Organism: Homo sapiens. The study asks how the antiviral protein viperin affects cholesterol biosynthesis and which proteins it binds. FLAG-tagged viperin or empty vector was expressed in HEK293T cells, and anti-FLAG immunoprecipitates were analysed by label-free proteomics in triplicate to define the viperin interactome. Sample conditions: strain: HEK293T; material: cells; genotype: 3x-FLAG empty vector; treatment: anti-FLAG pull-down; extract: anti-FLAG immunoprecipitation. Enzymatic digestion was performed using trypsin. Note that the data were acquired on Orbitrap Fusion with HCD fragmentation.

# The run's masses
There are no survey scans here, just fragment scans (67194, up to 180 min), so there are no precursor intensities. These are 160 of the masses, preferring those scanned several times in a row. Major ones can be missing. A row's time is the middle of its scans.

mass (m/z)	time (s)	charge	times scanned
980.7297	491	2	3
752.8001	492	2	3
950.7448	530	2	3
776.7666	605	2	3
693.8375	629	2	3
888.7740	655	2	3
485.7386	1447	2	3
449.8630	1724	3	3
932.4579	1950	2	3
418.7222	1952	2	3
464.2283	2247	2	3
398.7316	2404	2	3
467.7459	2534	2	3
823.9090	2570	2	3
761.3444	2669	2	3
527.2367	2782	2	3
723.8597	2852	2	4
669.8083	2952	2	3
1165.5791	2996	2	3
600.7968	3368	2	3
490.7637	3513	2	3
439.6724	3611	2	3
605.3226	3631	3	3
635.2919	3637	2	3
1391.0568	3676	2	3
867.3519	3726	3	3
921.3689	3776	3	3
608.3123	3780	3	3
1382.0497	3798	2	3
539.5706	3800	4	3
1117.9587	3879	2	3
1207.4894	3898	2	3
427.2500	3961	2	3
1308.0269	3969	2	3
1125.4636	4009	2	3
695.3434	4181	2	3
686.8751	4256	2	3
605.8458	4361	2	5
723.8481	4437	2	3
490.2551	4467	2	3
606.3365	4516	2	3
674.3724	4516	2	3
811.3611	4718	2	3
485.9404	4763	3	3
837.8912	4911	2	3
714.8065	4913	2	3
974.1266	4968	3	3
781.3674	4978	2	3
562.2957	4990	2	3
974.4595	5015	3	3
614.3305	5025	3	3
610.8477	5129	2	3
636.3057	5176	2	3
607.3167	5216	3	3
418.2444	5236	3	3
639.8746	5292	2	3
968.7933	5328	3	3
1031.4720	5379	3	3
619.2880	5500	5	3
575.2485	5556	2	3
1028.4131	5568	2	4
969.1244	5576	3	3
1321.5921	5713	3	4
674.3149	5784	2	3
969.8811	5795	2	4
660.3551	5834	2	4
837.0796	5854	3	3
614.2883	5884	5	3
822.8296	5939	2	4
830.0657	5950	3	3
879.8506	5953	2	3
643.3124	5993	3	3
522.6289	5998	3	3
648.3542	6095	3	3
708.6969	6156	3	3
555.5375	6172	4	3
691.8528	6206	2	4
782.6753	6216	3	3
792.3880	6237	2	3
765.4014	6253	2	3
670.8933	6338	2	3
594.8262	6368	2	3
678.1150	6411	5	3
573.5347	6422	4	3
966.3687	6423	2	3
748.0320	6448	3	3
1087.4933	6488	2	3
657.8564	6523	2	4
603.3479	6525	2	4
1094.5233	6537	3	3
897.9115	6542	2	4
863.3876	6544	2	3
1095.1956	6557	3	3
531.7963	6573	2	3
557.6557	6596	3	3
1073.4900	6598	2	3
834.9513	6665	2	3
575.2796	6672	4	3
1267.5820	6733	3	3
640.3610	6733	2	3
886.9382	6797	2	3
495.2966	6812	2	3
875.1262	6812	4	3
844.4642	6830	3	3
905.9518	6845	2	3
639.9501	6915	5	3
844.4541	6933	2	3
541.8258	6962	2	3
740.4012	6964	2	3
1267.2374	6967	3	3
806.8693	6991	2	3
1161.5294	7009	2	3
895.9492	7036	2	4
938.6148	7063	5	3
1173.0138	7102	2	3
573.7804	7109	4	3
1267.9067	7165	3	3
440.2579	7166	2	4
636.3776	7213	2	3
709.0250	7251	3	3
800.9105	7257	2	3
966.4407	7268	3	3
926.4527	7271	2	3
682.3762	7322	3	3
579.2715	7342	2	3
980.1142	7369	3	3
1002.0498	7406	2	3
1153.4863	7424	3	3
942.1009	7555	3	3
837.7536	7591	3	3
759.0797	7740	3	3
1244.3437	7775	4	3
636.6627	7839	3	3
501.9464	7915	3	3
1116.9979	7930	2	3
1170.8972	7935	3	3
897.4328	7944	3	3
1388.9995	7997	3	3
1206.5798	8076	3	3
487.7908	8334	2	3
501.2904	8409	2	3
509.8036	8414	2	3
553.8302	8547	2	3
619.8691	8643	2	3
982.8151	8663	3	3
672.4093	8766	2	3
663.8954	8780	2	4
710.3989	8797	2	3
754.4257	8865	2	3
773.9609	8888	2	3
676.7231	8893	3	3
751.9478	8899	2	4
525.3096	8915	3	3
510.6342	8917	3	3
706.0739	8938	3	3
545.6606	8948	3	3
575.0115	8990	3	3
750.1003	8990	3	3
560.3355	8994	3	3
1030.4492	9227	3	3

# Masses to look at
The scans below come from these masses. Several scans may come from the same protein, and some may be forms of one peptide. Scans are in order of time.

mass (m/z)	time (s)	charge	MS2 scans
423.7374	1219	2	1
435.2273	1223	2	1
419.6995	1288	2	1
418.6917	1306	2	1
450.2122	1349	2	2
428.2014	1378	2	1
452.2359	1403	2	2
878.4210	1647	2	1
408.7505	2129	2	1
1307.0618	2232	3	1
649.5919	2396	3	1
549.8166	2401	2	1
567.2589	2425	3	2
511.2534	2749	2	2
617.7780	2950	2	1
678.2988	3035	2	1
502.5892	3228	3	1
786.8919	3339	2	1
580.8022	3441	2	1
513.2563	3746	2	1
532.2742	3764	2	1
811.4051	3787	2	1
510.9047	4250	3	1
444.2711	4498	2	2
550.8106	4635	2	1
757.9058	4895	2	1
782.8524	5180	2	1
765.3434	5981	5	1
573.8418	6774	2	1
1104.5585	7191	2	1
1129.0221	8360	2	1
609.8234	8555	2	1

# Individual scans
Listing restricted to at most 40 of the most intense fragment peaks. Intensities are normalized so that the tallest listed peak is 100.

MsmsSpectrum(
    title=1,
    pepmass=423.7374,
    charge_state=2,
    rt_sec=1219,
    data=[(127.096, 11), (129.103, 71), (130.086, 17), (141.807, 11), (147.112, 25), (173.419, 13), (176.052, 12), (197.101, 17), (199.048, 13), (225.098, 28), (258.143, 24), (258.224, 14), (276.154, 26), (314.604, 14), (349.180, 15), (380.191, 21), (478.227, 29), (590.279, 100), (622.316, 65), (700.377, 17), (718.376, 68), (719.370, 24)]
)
Shortlist: {"KKGQEEK": 0.95}
Source protein: PC4 and SFRS1-interacting protein (PSIP1, O75475)
Labelled peaks: y1-H2O at 129.103; y1-NH3 at 130.086; y1 at 147.112; y2-H2O at 258.143; y2 at 276.154; y5 at 590.279; y6 at 718.376

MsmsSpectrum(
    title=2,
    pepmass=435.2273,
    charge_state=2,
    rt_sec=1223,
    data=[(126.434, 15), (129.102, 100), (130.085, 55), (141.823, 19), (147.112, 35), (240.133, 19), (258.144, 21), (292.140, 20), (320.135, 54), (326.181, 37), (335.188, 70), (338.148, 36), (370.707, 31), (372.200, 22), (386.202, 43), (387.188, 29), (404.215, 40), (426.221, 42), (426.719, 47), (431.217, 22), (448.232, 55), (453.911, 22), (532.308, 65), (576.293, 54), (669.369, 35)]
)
Shortlist: {"EAHKQEK": 0.99}
Source protein: Translation machinery-associated protein 16 (TMA16, Q96EY4)
Labelled peaks: y1-H2O at 129.102; y1-NH3 at 130.085; y1 at 147.112; y2-H2O at 258.144; b3-H2O at 320.135; y5-H2O^2 at 326.181; y5^2 at 335.188; b3 at 338.148; y6^2 at 370.707; y3-H2O at 386.202; y3-NH3 at 387.188; y3 at 404.215; precursor-H2O^2 at 426.221; precursor-NH3^2 at 426.719; b4-H2O at 448.232; y4 at 532.308; b5-H2O at 576.293; y5 at 669.369

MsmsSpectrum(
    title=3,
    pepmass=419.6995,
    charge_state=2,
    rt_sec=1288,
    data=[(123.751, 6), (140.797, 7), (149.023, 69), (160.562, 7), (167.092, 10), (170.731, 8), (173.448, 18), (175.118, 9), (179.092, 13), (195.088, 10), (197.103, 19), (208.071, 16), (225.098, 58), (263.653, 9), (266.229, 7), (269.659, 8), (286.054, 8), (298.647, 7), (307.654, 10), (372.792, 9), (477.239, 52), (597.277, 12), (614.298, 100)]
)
Shortlist: {"SHHSNTR": 0.95}
Source protein: Cytoskeleton-associated protein 2 (CKAP2, Q8WWK9)
Labelled peaks: y1 at 175.118; a2 at 197.103; b2 at 225.098; y5-H2O^2 at 298.647; y5^2 at 307.654; y4 at 477.239; y5-NH3 at 597.277; y5 at 614.298

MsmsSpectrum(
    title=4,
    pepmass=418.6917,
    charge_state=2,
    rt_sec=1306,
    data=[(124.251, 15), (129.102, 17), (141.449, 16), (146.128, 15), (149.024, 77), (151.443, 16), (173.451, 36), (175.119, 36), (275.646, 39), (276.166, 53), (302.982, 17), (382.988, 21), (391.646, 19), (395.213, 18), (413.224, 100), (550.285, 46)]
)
Shortlist: {"DGNHHTR": 0.99}
Source protein: RecQ-like DNA helicase BLM (BLM, P54132)
Labelled peaks: y1 at 175.119; y4^2 at 275.646; y2 at 276.166; y3-H2O at 395.213; y3 at 413.224; y4 at 550.285

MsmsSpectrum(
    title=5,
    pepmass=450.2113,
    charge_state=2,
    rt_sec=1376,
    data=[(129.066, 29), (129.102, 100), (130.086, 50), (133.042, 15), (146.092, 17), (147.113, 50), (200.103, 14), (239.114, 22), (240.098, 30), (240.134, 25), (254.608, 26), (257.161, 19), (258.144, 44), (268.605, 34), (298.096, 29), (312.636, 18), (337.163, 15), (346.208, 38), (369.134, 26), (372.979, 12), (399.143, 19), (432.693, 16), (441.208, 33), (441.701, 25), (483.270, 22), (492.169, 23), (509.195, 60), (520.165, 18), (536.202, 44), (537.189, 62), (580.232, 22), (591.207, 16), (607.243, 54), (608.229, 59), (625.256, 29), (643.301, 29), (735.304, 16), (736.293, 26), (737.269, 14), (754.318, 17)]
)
Shortlist: {"QQC(+57.02)HAQK": 0.99}
Source protein: Carboxymethylenebutenolidase homolog (CMBL, Q96DG6)
Labelled peaks: y1-H2O at 129.102; y1-NH3 at 130.086; immonium C(cam) at 133.042; y1 at 147.113; AQ internal at 200.103; b2-H2O at 239.114; b2-NH3 at 240.098; y2-H2O at 257.161; y2-NH3 at 258.144; b4-H2O^2 at 268.605; C(+57.02)H internal at 298.096; HAQ internal at 337.163; y3 at 346.208; C(+57.02)HA internal at 369.134; b3-H2O at 399.143; precursor-H2O^2 at 441.208; precursor-NH3^2 at 441.701; y4 at 483.270; b4-H2O at 536.202; b4-NH3 at 537.189; b5-H2O at 607.243; b5-NH3 at 608.229; b5 at 625.256; y5 at 643.301; b6-H2O at 735.304; b6-NH3 at 736.293; y6-NH3 at 754.318

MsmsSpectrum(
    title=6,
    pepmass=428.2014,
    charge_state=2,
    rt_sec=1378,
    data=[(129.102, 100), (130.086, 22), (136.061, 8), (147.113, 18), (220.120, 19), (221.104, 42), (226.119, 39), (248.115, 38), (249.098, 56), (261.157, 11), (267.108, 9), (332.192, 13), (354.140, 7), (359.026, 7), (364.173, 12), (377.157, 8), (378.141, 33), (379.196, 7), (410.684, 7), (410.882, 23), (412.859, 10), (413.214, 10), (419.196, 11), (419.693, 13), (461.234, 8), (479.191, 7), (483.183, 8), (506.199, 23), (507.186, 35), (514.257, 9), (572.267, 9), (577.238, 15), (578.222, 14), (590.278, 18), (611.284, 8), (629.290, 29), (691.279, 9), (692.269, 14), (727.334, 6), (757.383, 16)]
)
Shortlist: {"QHEEANK": 0.99}
Source protein: PC4 and SFRS1-interacting protein (PSIP1, O75475)
Labelled peaks: y1-H2O at 129.102; y1-NH3 at 130.086; y1 at 147.113; b2-H2O at 248.115; b2-NH3 at 249.098; y2 at 261.157; HE internal at 267.108; y3 at 332.192; y6^2 at 364.173; b3-H2O at 377.157; b3-NH3 at 378.141; precursor-H2O^2 at 419.196; precursor-NH3^2 at 419.693; y4 at 461.234; b4-H2O at 506.199; b4-NH3 at 507.186; y5-H2O at 572.267; b5-H2O at 577.238; b5-NH3 at 578.222; y5 at 590.278; b6-H2O at 691.279; b6-NH3 at 692.269; y6 at 727.334

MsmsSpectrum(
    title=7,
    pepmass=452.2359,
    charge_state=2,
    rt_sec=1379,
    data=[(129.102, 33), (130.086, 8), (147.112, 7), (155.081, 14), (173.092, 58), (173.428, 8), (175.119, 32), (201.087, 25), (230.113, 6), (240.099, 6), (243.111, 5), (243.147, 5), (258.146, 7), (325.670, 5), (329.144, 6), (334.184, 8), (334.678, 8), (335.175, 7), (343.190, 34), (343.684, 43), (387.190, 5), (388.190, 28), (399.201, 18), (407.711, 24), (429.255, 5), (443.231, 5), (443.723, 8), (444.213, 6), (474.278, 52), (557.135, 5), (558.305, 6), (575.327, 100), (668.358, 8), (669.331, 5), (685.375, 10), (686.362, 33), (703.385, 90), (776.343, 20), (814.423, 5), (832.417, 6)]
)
Shortlist: {"AEQTGNKR": 0.99}
Source protein: Telomere-associated protein RIF1 (RIF1, Q5UIP0)
Labelled peaks: a2 at 173.092; y1 at 175.119; b2 at 201.087; QT internal at 230.113; NK internal at 243.147; b3 at 329.144; y6-H2O^2 at 343.190; y6-NH3^2 at 343.684; y7-H2O^2 at 407.711; precursor-H2O^2 at 443.231; precursor-NH3^2 at 443.723; y4 at 474.278; y5-NH3 at 558.305; y5 at 575.327; y6-H2O at 685.375; y6-NH3 at 686.362; y6 at 703.385; y7-H2O at 814.423

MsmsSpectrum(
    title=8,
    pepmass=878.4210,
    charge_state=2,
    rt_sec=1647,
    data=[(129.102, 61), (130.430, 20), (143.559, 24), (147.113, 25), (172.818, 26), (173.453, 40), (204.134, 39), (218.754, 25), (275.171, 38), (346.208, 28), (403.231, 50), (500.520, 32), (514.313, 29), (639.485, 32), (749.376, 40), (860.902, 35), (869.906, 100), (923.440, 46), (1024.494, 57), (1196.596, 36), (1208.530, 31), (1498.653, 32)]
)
Shortlist: {"KEGTGSTATSSSSTAGAAGK": 0.90}
Source protein: Eukaryotic translation initiation factor 3 subunit H (EIF3H, O15372)
Labelled peaks: y1-H2O at 129.102; y1 at 147.113; y2 at 204.134; y3 at 275.171; y4 at 346.208; y5 at 403.231; y9 at 749.376; precursor-NH3^2 at 869.906; y11 at 923.440; y12 at 1024.494

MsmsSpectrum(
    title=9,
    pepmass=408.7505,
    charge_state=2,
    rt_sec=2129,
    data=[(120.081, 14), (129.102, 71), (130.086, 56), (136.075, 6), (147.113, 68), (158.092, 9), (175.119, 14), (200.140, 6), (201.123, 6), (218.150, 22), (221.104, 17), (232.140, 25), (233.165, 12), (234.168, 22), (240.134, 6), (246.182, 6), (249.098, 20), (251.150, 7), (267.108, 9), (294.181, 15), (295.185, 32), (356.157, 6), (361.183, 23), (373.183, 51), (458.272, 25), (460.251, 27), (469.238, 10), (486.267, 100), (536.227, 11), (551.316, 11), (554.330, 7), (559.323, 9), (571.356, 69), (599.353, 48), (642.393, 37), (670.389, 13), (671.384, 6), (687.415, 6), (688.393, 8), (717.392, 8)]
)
Shortlist: {"RSELIAK": 0.98}
Source protein: Protein SET (SET, Q01105) (or a close relative)
Labelled peaks: y1-H2O at 129.102; y1-NH3 at 130.086; y1 at 147.113; y2-H2O at 200.140; y2-NH3 at 201.123; y2 at 218.150; b3-NH3 at 356.157; b3 at 373.183; a4 at 458.272; b4-NH3 at 469.238; b4 at 486.267; a5 at 571.356; b5 at 599.353; a6 at 642.393; b6 at 670.389

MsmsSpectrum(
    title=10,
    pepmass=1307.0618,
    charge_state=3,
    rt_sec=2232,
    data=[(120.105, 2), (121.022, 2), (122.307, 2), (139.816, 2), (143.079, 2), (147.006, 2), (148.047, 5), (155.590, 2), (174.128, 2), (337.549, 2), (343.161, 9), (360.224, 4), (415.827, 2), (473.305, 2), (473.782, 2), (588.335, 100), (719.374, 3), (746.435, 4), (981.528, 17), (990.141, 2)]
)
Shortlist: not identified

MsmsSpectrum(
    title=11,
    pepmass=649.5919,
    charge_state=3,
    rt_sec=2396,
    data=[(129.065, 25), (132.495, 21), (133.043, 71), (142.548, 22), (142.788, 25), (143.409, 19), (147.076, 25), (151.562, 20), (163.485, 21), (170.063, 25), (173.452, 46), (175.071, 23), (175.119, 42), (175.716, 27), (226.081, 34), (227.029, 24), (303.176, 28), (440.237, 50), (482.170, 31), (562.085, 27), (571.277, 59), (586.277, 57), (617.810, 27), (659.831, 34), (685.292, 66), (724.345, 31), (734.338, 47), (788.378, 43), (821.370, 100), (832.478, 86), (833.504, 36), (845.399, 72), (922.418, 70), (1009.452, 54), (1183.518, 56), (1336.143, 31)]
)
Shortlist: {"SSC(+57.02)NEGESSSTSYMHQR": 0.99}
Source protein: MAX gene-associated protein (MGA, Q8IWI9)
Labelled peaks: immonium C(cam) at 133.043; a2 at 147.076; b2 at 175.071; y1 at 175.119; y2 at 303.176; y3 at 440.237; y4 at 571.277; y12^2 at 685.292; y5 at 734.338; y6 at 821.370; y7 at 922.418; y8 at 1009.452; y10 at 1183.518

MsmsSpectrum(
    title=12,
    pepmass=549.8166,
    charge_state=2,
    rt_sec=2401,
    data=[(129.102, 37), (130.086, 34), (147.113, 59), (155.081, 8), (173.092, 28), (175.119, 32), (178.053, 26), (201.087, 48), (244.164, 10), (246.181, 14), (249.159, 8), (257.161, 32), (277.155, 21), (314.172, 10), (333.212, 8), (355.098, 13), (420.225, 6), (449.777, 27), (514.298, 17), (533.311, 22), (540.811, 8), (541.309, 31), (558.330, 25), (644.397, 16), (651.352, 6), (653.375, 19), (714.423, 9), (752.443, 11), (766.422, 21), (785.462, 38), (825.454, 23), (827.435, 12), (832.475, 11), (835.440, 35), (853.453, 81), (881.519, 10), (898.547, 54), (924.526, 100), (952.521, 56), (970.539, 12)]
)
Shortlist: {"AELQGLAAVAR": 0.90}
Source protein: Isoform 7 of Nephrocystin-3 (NPHP3, Q7Z494-7)
Labelled peaks: a2 at 173.092; y1 at 175.119; b2 at 201.087; b3 at 314.172; y9^2 at 449.777; y10^2 at 514.298; precursor-H2O^2 at 540.811; precursor-NH3^2 at 541.309; y8 at 785.462; y9-NH3 at 881.519; y9 at 898.547

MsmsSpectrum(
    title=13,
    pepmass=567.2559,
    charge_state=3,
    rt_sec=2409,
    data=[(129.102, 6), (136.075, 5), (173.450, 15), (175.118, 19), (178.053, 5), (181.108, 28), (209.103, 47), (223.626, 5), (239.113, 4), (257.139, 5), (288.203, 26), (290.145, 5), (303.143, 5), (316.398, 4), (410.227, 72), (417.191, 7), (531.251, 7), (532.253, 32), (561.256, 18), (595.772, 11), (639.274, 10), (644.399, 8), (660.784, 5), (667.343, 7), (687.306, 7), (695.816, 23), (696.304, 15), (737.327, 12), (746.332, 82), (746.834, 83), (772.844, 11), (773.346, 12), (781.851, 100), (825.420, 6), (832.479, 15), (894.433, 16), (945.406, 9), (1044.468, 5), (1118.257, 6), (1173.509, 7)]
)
Shortlist: {"HATAEEVEEEERDR": 0.99}
Source protein: Ribosome biogenesis protein BRX1 homolog (BRIX1, Q8TDN6)
Labelled peaks: y1 at 175.118; a2 at 181.108; b2 at 209.103; y3^2 at 223.626; y2 at 290.145; y6^2 at 417.191; y8^2 at 531.251; precursor-H2O^3 at 561.256; y9^2 at 595.772; b6 at 639.274; y5-NH3 at 687.306; y11^2 at 695.816; y12-H2O^2 at 737.327; y12^2 at 746.332; y12^2 13C at 746.834; y13-H2O^2 at 772.844; y13-NH3^2 at 773.346; y13^2 at 781.851; y7-NH3 at 945.406; y8-NH3 at 1044.468; y9-NH3 at 1173.509

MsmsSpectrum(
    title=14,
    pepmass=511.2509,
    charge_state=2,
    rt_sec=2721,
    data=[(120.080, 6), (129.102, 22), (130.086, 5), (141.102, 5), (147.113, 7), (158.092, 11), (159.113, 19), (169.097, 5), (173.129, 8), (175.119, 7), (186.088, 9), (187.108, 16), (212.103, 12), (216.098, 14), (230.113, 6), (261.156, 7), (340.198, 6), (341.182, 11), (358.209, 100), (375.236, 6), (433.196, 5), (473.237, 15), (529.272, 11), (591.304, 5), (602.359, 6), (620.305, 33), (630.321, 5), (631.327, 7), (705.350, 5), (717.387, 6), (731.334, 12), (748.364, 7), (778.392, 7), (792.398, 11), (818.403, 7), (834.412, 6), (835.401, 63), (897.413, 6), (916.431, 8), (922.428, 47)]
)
Shortlist: {"VSSQFDPNK": 0.99}
Source protein: Exosome complex component 10 (EXOSC10, Q01780)
Labelled peaks: immonium F at 120.080; y1-H2O at 129.102; y1-NH3 at 130.086; y1 at 147.113; a2 at 159.113; b2-H2O at 169.097; b2 at 187.108; PN internal at 212.103; SQ internal at 216.098; y2 at 261.156; y3-H2O at 340.198; y3-NH3 at 341.182; y3 at 358.209; y4 at 473.237; y5 at 620.305; y6-NH3 at 731.334; y6 at 748.364; y7 at 835.401; y8 at 922.428

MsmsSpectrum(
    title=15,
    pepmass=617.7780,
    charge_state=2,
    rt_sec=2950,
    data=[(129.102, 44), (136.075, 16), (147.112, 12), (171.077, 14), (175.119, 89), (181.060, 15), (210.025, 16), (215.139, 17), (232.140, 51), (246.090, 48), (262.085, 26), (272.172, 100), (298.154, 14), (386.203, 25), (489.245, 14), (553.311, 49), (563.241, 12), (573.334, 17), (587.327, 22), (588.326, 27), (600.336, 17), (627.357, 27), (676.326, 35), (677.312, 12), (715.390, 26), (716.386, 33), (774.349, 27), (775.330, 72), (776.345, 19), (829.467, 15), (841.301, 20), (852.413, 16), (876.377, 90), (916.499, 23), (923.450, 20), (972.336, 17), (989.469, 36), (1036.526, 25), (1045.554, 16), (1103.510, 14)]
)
Shortlist: {"MNLTGNDQEGR": 0.99}
Source protein: MAX gene-associated protein (MGA, Q8IWI9)
Labelled peaks: y1 at 175.119; y2 at 232.140; b2 at 246.090; NLTG internal at 386.203; y4 at 489.245; y7 at 775.330; y8 at 876.377; y9 at 989.469; y10 at 1103.510

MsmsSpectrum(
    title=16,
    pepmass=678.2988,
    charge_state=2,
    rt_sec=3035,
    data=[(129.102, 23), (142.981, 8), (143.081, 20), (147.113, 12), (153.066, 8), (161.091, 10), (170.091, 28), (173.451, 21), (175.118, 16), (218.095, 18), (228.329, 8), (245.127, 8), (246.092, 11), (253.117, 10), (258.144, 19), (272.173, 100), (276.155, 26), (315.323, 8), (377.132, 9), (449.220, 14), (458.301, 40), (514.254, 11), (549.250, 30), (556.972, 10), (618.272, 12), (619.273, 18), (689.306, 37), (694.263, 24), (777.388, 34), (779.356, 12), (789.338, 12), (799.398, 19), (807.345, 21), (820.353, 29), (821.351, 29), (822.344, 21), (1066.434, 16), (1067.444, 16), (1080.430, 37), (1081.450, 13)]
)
Shortlist: {"(-17.03)-QPSC(+57.02)THISADEK": 0.90}
Source protein: MAX gene-associated protein (MGA, Q8IWI9)
Labelled peaks: y1-H2O at 129.102; y1 at 147.113; y2-H2O at 258.144; y2 at 276.155; y5 at 549.250; b6 at 694.263; b7-H2O at 789.338; y7 at 799.398; b7 at 807.345; b10 at 1080.430

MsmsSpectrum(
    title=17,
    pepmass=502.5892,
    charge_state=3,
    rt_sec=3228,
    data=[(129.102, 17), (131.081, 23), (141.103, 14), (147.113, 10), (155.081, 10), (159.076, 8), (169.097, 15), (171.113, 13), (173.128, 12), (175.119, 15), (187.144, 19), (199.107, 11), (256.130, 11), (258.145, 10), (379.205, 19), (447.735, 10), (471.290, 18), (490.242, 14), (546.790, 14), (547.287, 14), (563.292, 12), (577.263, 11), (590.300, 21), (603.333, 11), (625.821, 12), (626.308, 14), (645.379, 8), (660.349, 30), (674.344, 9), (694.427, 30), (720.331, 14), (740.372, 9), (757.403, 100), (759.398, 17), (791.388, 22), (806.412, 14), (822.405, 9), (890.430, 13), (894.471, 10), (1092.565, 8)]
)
Shortlist: {"SAPASPTHPGLMSPR": 0.99}
Source protein: Forkhead box protein K1 (FOXK1, P85037)
Labelled peaks: a2 at 131.081; AP-CO internal at 141.103; PG internal at 155.081; b2 at 159.076; AP internal at 169.097; GL internal at 171.113; y1 at 175.119; PT internal at 199.107; b3 at 256.130; y7^2 at 379.205; y8^2 at 447.735; y4 at 490.242; y10^2 at 546.790; y10^2 13C at 547.287; y11^2 at 590.300; y5 at 603.333; y12^2 at 625.821; y6 at 660.349; y13^2 at 674.344; y7-NH3 at 740.372; y7 at 757.403; y8 at 894.471; y10 at 1092.565

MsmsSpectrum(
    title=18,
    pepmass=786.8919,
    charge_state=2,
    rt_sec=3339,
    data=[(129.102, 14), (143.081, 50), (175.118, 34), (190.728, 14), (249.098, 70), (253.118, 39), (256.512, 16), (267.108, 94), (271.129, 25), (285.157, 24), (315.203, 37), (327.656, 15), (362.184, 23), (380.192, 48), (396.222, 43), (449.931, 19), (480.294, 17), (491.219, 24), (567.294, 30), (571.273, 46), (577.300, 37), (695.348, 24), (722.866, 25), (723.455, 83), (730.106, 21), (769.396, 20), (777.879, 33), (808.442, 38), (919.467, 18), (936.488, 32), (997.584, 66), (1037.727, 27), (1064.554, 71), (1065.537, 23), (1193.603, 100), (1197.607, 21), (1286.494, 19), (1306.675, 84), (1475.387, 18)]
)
Shortlist: {"EHIEQQIQTYQR": 0.99}
Source protein: Exocyst complex component 7 (EXOC7, Q9UPT5)
Labelled peaks: y1 at 175.118; b2-H2O at 249.098; b2 at 267.108; b3-H2O at 362.184; b3 at 380.192; b4-H2O at 491.219; y4 at 567.294; y5 at 695.348; precursor-H2O^2 at 777.879; y6 at 808.442; y7-NH3 at 919.467; y7 at 936.488; y8 at 1064.554; y9 at 1193.603; y10 at 1306.675

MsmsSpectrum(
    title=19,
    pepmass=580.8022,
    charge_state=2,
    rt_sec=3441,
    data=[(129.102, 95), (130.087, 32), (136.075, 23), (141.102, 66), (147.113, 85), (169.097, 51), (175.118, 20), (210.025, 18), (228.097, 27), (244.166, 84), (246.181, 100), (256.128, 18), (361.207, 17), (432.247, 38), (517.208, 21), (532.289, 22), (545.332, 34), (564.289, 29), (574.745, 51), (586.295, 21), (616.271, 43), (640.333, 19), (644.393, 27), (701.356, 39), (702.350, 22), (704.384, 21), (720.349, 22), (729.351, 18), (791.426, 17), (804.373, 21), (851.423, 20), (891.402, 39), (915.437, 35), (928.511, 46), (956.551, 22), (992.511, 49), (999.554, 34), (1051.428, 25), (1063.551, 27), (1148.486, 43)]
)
Shortlist: {"PASNM(+15.99)AIVDVK": 0.99}
Source protein: Alpha-2-macroglobulin (A2M, Q7SIH1, Bos taurus), a common contaminant
Labelled peaks: y1-H2O at 129.102; y1-NH3 at 130.087; a2 at 141.102; y1 at 147.113; b2 at 169.097; y2 at 246.181; b3 at 256.128; y3 at 361.207; b5 at 517.208; y6 at 644.393; y7 at 791.426; b9-CH4SO at 851.423; b9 at 915.437; y9-CH4SO at 928.511; y9 at 992.511; y10 at 1063.551

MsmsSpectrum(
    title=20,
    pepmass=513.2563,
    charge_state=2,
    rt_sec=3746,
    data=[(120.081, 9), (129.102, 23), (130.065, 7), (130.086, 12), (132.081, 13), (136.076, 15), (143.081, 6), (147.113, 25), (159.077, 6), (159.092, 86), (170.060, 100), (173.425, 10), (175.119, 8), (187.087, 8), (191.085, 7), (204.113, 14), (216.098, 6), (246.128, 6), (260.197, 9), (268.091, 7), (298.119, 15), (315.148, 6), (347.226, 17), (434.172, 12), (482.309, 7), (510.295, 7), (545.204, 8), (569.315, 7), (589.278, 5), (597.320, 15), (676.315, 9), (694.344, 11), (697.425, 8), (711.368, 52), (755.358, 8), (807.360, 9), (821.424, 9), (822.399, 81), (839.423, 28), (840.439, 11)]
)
Shortlist: {"WQNSYSIK": 0.99}
Source protein: Ubiquitin-conjugating enzyme E2 variant 2 (UBE2V2, Q15819) (or a close relative)
Labelled peaks: y1-H2O at 129.102; y1-NH3 at 130.086; immonium Y at 136.076; y1 at 147.113; immonium W at 159.092; y2 at 260.197; b2-NH3 at 298.119; b2 at 315.148; y3 at 347.226; y4 at 510.295; y5 at 597.320; y6-NH3 at 694.344; y6 at 711.368; y7-H2O at 821.424; y7-NH3 at 822.399; y7 at 839.423

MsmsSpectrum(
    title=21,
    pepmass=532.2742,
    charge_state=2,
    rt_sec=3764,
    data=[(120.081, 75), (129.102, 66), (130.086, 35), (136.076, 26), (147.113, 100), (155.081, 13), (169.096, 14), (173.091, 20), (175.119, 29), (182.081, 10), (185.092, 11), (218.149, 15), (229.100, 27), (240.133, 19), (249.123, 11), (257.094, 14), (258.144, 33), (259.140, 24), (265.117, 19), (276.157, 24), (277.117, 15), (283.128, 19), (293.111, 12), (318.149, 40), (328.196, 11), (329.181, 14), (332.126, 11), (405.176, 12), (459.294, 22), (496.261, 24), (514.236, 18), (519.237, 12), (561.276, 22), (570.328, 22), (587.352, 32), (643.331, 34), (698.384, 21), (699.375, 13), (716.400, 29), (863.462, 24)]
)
Shortlist: {"EAFEQLQAK": 0.99}
Source protein: Outer kinetochore KNL1 complex subunit ZWINT (ZWINT, O95229)
Labelled peaks: immonium F at 120.081; y1-H2O at 129.102; y1-NH3 at 130.086; y1 at 147.113; a2 at 173.091; y2 at 218.149; FE-CO internal at 249.123; FE internal at 277.117; y3-H2O at 328.196; y3-NH3 at 329.181; FEQ internal at 405.176; y4 at 459.294; y5-NH3 at 570.328; y5 at 587.352; y6-H2O at 698.384; y6 at 716.400; y7 at 863.462

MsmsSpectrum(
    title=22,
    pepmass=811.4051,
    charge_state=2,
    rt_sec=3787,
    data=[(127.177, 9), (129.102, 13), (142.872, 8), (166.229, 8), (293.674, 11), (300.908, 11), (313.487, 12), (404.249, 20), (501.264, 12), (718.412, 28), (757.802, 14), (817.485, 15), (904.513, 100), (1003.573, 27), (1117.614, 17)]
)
Shortlist: {"TSSDNNVSVTNVSVAK": 0.90}
Source protein: RecQ-like DNA helicase BLM (BLM, P54132)
Labelled peaks: y1-H2O at 129.102; y4 at 404.249; y7 at 718.412; y8 at 817.485; y9 at 904.513; y10 at 1003.573; y11 at 1117.614

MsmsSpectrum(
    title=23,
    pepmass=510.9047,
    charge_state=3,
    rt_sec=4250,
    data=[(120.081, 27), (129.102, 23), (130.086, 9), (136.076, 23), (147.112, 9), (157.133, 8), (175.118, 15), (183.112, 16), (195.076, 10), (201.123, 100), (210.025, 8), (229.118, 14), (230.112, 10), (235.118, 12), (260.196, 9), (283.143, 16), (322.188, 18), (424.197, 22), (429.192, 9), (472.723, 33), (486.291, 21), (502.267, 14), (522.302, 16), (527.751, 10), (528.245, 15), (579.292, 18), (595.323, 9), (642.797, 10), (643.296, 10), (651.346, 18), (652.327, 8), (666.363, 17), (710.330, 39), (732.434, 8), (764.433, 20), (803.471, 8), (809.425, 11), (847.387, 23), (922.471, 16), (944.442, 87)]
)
Shortlist: {"DLETQPHMQEFR": 0.99}
Source protein: Prolyl 3-hydroxylase 1 (P3H1, Q32P28)
Labelled peaks: immonium F at 120.081; y1 at 175.118; a2 at 201.123; b2 at 229.118; TQ internal at 230.112; PH internal at 235.118; y2 at 322.188; y6^2 at 424.197; y7^2 at 472.723; y8-H2O^2 at 527.751; y8-NH3^2 at 528.245; y4 at 579.292; y10-H2O^2 at 642.797; y10-H2O^2 13C at 643.296; y5 at 710.330; y6 at 847.387; y7 at 944.442

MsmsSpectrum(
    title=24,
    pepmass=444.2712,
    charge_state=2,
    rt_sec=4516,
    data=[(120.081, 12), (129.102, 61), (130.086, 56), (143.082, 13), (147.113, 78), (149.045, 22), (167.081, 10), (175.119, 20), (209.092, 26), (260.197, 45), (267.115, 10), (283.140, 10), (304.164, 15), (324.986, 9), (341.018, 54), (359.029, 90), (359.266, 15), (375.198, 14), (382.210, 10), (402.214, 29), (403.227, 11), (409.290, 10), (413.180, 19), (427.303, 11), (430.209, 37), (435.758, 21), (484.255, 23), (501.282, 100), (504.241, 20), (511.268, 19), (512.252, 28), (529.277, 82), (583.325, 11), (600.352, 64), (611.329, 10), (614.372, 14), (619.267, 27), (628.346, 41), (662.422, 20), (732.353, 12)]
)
Shortlist: {"GGGLPFVIK": 0.95}
Source protein: Histone-lysine N-methyltransferase 2B (KMT2B, Q9UMN6)
Labelled peaks: immonium F at 120.081; y1-H2O at 129.102; y1-NH3 at 130.086; y1 at 147.113; y2 at 260.197; y3 at 359.266; b5 at 382.210; precursor-NH3^2 at 435.758; a6 at 501.282; b6-H2O at 511.268; b6 at 529.277; a7 at 600.352; b7 at 628.346

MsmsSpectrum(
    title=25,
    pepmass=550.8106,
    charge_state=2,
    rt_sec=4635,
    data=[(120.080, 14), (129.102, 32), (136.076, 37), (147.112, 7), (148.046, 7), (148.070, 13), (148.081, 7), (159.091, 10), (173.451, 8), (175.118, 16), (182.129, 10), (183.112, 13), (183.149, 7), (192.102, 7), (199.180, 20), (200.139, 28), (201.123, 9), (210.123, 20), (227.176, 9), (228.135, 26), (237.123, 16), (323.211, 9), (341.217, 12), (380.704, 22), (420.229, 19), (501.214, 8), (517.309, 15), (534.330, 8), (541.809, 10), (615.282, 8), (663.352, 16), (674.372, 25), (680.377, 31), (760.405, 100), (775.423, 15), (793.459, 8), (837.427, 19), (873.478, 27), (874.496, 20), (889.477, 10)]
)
Shortlist: {"QVIPGSVC(+57.02)LK": 0.99}
Source protein: RNA-binding protein 12 (RBM12, Q9NTZ6)
Labelled peaks: y1-H2O at 129.102; y1 at 147.112; a2 at 200.139; b2-H2O at 210.123; b2 at 228.135; b3-H2O at 323.211; b3 at 341.217; y7^2 at 380.704; y3 at 420.229; PGSVC(+57.02) internal at 501.214; precursor-H2O^2 at 541.809; y6 at 663.352; y7 at 760.405; y8 at 873.478

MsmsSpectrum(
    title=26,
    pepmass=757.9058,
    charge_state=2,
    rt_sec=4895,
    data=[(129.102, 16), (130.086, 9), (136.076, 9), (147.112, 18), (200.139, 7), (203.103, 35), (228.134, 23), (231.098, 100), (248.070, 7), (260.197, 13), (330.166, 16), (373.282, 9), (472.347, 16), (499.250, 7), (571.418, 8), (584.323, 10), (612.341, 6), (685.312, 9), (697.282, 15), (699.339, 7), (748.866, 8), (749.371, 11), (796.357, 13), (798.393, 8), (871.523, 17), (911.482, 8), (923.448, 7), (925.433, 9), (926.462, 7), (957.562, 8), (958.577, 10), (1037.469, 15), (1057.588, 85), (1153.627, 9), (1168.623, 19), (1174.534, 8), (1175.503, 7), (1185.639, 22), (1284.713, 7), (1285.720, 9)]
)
Shortlist: {"TEVQGEDGQVVLIK": 0.99}
Source protein: DNA-directed RNA polymerase III subunit RPC4 (POLR3D, P05423)
Labelled peaks: y1-H2O at 129.102; y1-NH3 at 130.086; y1 at 147.112; VQ-CO internal at 200.139; a2 at 203.103; VQ internal at 228.134; b2 at 231.098; y2 at 260.197; b3 at 330.166; y3 at 373.282; y4 at 472.347; y5 at 571.418; y11-H2O^2 at 584.323; y8 at 871.523; y10 at 1057.588; y11-NH3 at 1168.623; y11 at 1185.639; y12 at 1284.713; y12 13C at 1285.720

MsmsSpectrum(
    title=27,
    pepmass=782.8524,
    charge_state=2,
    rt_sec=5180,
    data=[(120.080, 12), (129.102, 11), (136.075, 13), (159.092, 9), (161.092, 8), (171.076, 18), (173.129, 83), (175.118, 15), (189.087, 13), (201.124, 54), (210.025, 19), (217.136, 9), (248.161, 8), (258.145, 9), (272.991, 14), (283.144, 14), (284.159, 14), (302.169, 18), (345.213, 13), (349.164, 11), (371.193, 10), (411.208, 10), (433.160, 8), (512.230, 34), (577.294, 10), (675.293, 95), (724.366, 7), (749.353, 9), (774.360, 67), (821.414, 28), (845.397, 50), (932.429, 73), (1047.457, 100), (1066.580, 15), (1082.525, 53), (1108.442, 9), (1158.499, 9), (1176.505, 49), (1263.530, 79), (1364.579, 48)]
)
Shortlist: {"SLTSEDSAVYYCAR": 0.99}
Labelled peaks: immonium Y at 136.075; TS-CO internal at 161.092; TS-H2O internal at 171.076; a2 at 173.129; y1 at 175.118; TS internal at 189.087; b2 at 201.124; SAV internal at 258.145; b3-H2O at 284.159; b3 at 302.169; y3 at 349.164; b4-H2O at 371.193; y4 at 512.230; y5 at 675.293; y6 at 774.360; y7 at 845.397; y8 at 932.429; y9 at 1047.457; y10-H2O at 1158.499; y10 at 1176.505; y11 at 1263.530; y12 at 1364.579

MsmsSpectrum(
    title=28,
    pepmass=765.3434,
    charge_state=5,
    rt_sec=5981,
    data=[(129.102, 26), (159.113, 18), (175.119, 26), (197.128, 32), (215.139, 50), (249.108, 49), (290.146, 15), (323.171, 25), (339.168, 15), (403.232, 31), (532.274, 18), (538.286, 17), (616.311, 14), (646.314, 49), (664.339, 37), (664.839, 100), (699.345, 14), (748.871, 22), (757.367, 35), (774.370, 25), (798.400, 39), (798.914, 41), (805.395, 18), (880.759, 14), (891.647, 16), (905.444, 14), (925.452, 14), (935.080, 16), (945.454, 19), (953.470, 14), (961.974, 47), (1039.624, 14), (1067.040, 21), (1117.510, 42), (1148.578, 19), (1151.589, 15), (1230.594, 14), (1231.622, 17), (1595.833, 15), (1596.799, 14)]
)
Shortlist: {"ELNSN(+0.98)HDGADETSEKEQQEAIEHIDEVQNEIDR": 0.45, "ELNSNHDGADETSEKEQQEAIEHIDEVQNEIDR isolated at M+1": 0.20, "ELNSNHDGADETSEKEQQ(+0.98)EAIEHIDEVQNEIDR": 0.10, "ELN(+0.98)SNHDGADETSEKEQQEAIEHIDEVQNEIDR": 0.05}
Source protein: a variant or close relative of Protein SET (SET, Q01105), if the peptide is right
Labelled peaks, assuming the first: y1 at 175.119; a2 at 215.139; y2 at 290.146; b3-H2O at 339.168; y3 at 403.232; y4 at 532.274; y5 at 646.314; y6 at 774.370; y13^2 at 805.395; y22^3 at 880.759; y15^2 at 905.444; y9 at 1117.510; y10 at 1230.594

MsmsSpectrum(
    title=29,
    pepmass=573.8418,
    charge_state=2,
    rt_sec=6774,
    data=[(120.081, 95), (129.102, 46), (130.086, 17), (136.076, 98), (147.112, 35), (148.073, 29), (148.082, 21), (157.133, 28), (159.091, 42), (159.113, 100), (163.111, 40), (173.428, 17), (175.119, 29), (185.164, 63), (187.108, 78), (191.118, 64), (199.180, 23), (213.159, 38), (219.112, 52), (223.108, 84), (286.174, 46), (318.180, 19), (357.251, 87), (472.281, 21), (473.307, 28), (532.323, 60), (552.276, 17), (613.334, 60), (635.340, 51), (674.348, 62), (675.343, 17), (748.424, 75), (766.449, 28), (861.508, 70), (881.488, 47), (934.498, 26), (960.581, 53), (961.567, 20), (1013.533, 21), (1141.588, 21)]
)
Shortlist: {"SVVLIYDPIK": 0.99}
Source protein: Eukaryotic translation initiation factor 3 subunit H (EIF3H, O15372)
Labelled peaks: y1-H2O at 129.102; y1-NH3 at 130.086; immonium Y at 136.076; y1 at 147.112; a2 at 159.113; VL-CO internal at 185.164; b2 at 187.108; VL internal at 213.159; b3 at 286.174; y5^2 at 318.180; y3 at 357.251; y4 at 472.281; y5 at 635.340; y6 at 748.424; y7 at 861.508; y8 at 960.581

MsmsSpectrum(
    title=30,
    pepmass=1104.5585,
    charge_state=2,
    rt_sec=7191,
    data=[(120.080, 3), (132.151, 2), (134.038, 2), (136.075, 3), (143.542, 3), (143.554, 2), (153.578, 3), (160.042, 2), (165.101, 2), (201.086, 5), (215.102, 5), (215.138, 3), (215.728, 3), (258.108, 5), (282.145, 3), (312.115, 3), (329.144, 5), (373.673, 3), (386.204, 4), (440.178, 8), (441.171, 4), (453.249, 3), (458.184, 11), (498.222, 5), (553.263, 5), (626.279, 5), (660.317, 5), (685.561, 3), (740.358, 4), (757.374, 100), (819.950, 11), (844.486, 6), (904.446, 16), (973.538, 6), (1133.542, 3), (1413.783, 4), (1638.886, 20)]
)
Shortlist: no confident match

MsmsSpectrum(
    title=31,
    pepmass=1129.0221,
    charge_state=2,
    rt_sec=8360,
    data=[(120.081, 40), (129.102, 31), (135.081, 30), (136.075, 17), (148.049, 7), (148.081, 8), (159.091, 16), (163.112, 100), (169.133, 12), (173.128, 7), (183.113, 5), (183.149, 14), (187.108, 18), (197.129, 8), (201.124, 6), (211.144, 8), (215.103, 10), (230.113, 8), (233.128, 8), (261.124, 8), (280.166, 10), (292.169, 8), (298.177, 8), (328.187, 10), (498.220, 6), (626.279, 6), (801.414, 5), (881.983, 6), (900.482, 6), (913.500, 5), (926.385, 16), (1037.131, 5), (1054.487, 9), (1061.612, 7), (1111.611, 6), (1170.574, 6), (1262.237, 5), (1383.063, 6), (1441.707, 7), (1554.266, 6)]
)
Shortlist: no confident match

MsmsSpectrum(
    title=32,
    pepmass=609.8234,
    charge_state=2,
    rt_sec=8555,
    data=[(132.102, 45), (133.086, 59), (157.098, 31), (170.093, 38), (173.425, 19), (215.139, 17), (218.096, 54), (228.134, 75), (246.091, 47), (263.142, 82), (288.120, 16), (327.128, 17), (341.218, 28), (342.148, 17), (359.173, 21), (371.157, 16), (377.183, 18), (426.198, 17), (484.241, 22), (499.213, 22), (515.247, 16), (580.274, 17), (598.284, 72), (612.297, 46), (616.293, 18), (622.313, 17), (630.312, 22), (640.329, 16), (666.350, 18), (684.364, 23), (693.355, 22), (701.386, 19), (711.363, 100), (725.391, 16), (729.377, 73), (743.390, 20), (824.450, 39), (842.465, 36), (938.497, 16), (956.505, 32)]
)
Shortlist: {"VGASEATLLNML": 0.99}
Source protein: Large ribosomal subunit protein uL10 (RPLP0, P05388) (or a close relative)
Labelled peaks: y1 at 132.102; b2 at 157.098; TL internal at 215.139; NM-CO internal at 218.096; b3 at 228.134; NM internal at 246.091; y2 at 263.142; ASE internal at 288.120; LLN internal at 341.218; y3-H2O at 359.173; y3 at 377.183; b5-H2O at 426.198; b6 at 515.247; b7-H2O at 598.284; b7 at 616.293; a8 at 701.386; b8-H2O at 711.363; b8 at 729.377; b9-H2O at 824.450; b9 at 842.465; b10-H2O at 938.497; b10 at 956.505

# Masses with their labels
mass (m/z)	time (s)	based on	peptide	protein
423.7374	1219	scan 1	KKGQEEK	PSIP1
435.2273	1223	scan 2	EAHKQEK	TMA16
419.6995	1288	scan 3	SHHSNTR	CKAP2
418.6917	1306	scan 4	DGNHHTR	BLM
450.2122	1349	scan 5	QQC(+57.02)HAQK	CMBL
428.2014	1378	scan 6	QHEEANK	PSIP1
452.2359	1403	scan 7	AEQTGNKR	RIF1
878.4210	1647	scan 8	KEGTGSTATSSSSTAGAAGK	EIF3H
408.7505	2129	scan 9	RSELIAK	SET (or a close relative)
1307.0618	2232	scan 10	unassigned	-
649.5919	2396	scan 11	SSC(+57.02)NEGESSSTSYMHQR	MGA
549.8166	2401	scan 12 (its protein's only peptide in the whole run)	AELQGLAAVAR	NPHP3 (rests on one peptide)
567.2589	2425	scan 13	HATAEEVEEEERDR	BRIX1
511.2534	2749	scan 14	VSSQFDPNK	EXOSC10
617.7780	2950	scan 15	MNLTGNDQEGR	MGA
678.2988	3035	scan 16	(-17.03)-QPSC(+57.02)THISADEK	MGA
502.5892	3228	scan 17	SAPASPTHPGLMSPR	FOXK1
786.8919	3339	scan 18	EHIEQQIQTYQR	EXOC7
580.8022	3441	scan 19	PASNM(+15.99)AIVDVK	A2M of Bos taurus, a contaminant
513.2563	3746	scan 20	WQNSYSIK	UBE2V2 (or a close relative)
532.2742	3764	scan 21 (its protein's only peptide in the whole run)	EAFEQLQAK	ZWINT (rests on one peptide)
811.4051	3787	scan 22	TSSDNNVSVTNVSVAK	BLM
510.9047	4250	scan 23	DLETQPHMQEFR	P3H1
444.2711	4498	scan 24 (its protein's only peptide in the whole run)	GGGLPFVIK	KMT2B (rests on one peptide)
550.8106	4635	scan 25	QVIPGSVC(+57.02)LK	RBM12
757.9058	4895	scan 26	TEVQGEDGQVVLIK	POLR3D
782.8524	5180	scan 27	SLTSEDSAVYYCAR	-
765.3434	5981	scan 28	ELNSN(+0.98)HDGADETSEKEQQEAIEHIDEVQNEIDR (only a guess)	a variant or close relative of SET, if the peptide is right
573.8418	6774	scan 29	SVVLIYDPIK	EIF3H
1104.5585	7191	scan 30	unassigned	-
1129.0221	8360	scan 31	unassigned	-
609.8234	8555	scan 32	VGASEATLLNML	RPLP0 (or a close relative)

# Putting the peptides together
- Scans 1 and 6: 2 peptides of PC4 and SFRS1-interacting protein (PSIP1, O75475). These scans cover residues 219-225 and 449-455 of its 530 residues.
- Scans 4 and 22: 2 peptides of RecQ-like DNA helicase BLM (BLM, P54132). These scans cover residues 41-56 and 1010-1016 of its 1417 residues.
- Scans 8 and 29: 2 peptides of Eukaryotic translation initiation factor 3 subunit H (EIF3H, O15372). These scans cover residues 5-24 and 147-156 of its 352 residues.
- Scans 11, 15 and 16: 3 peptides of MAX gene-associated protein (MGA, Q8IWI9). These scans cover residues 1311-1327, 2379-2390 and 3028-3038 of its 3065 residues.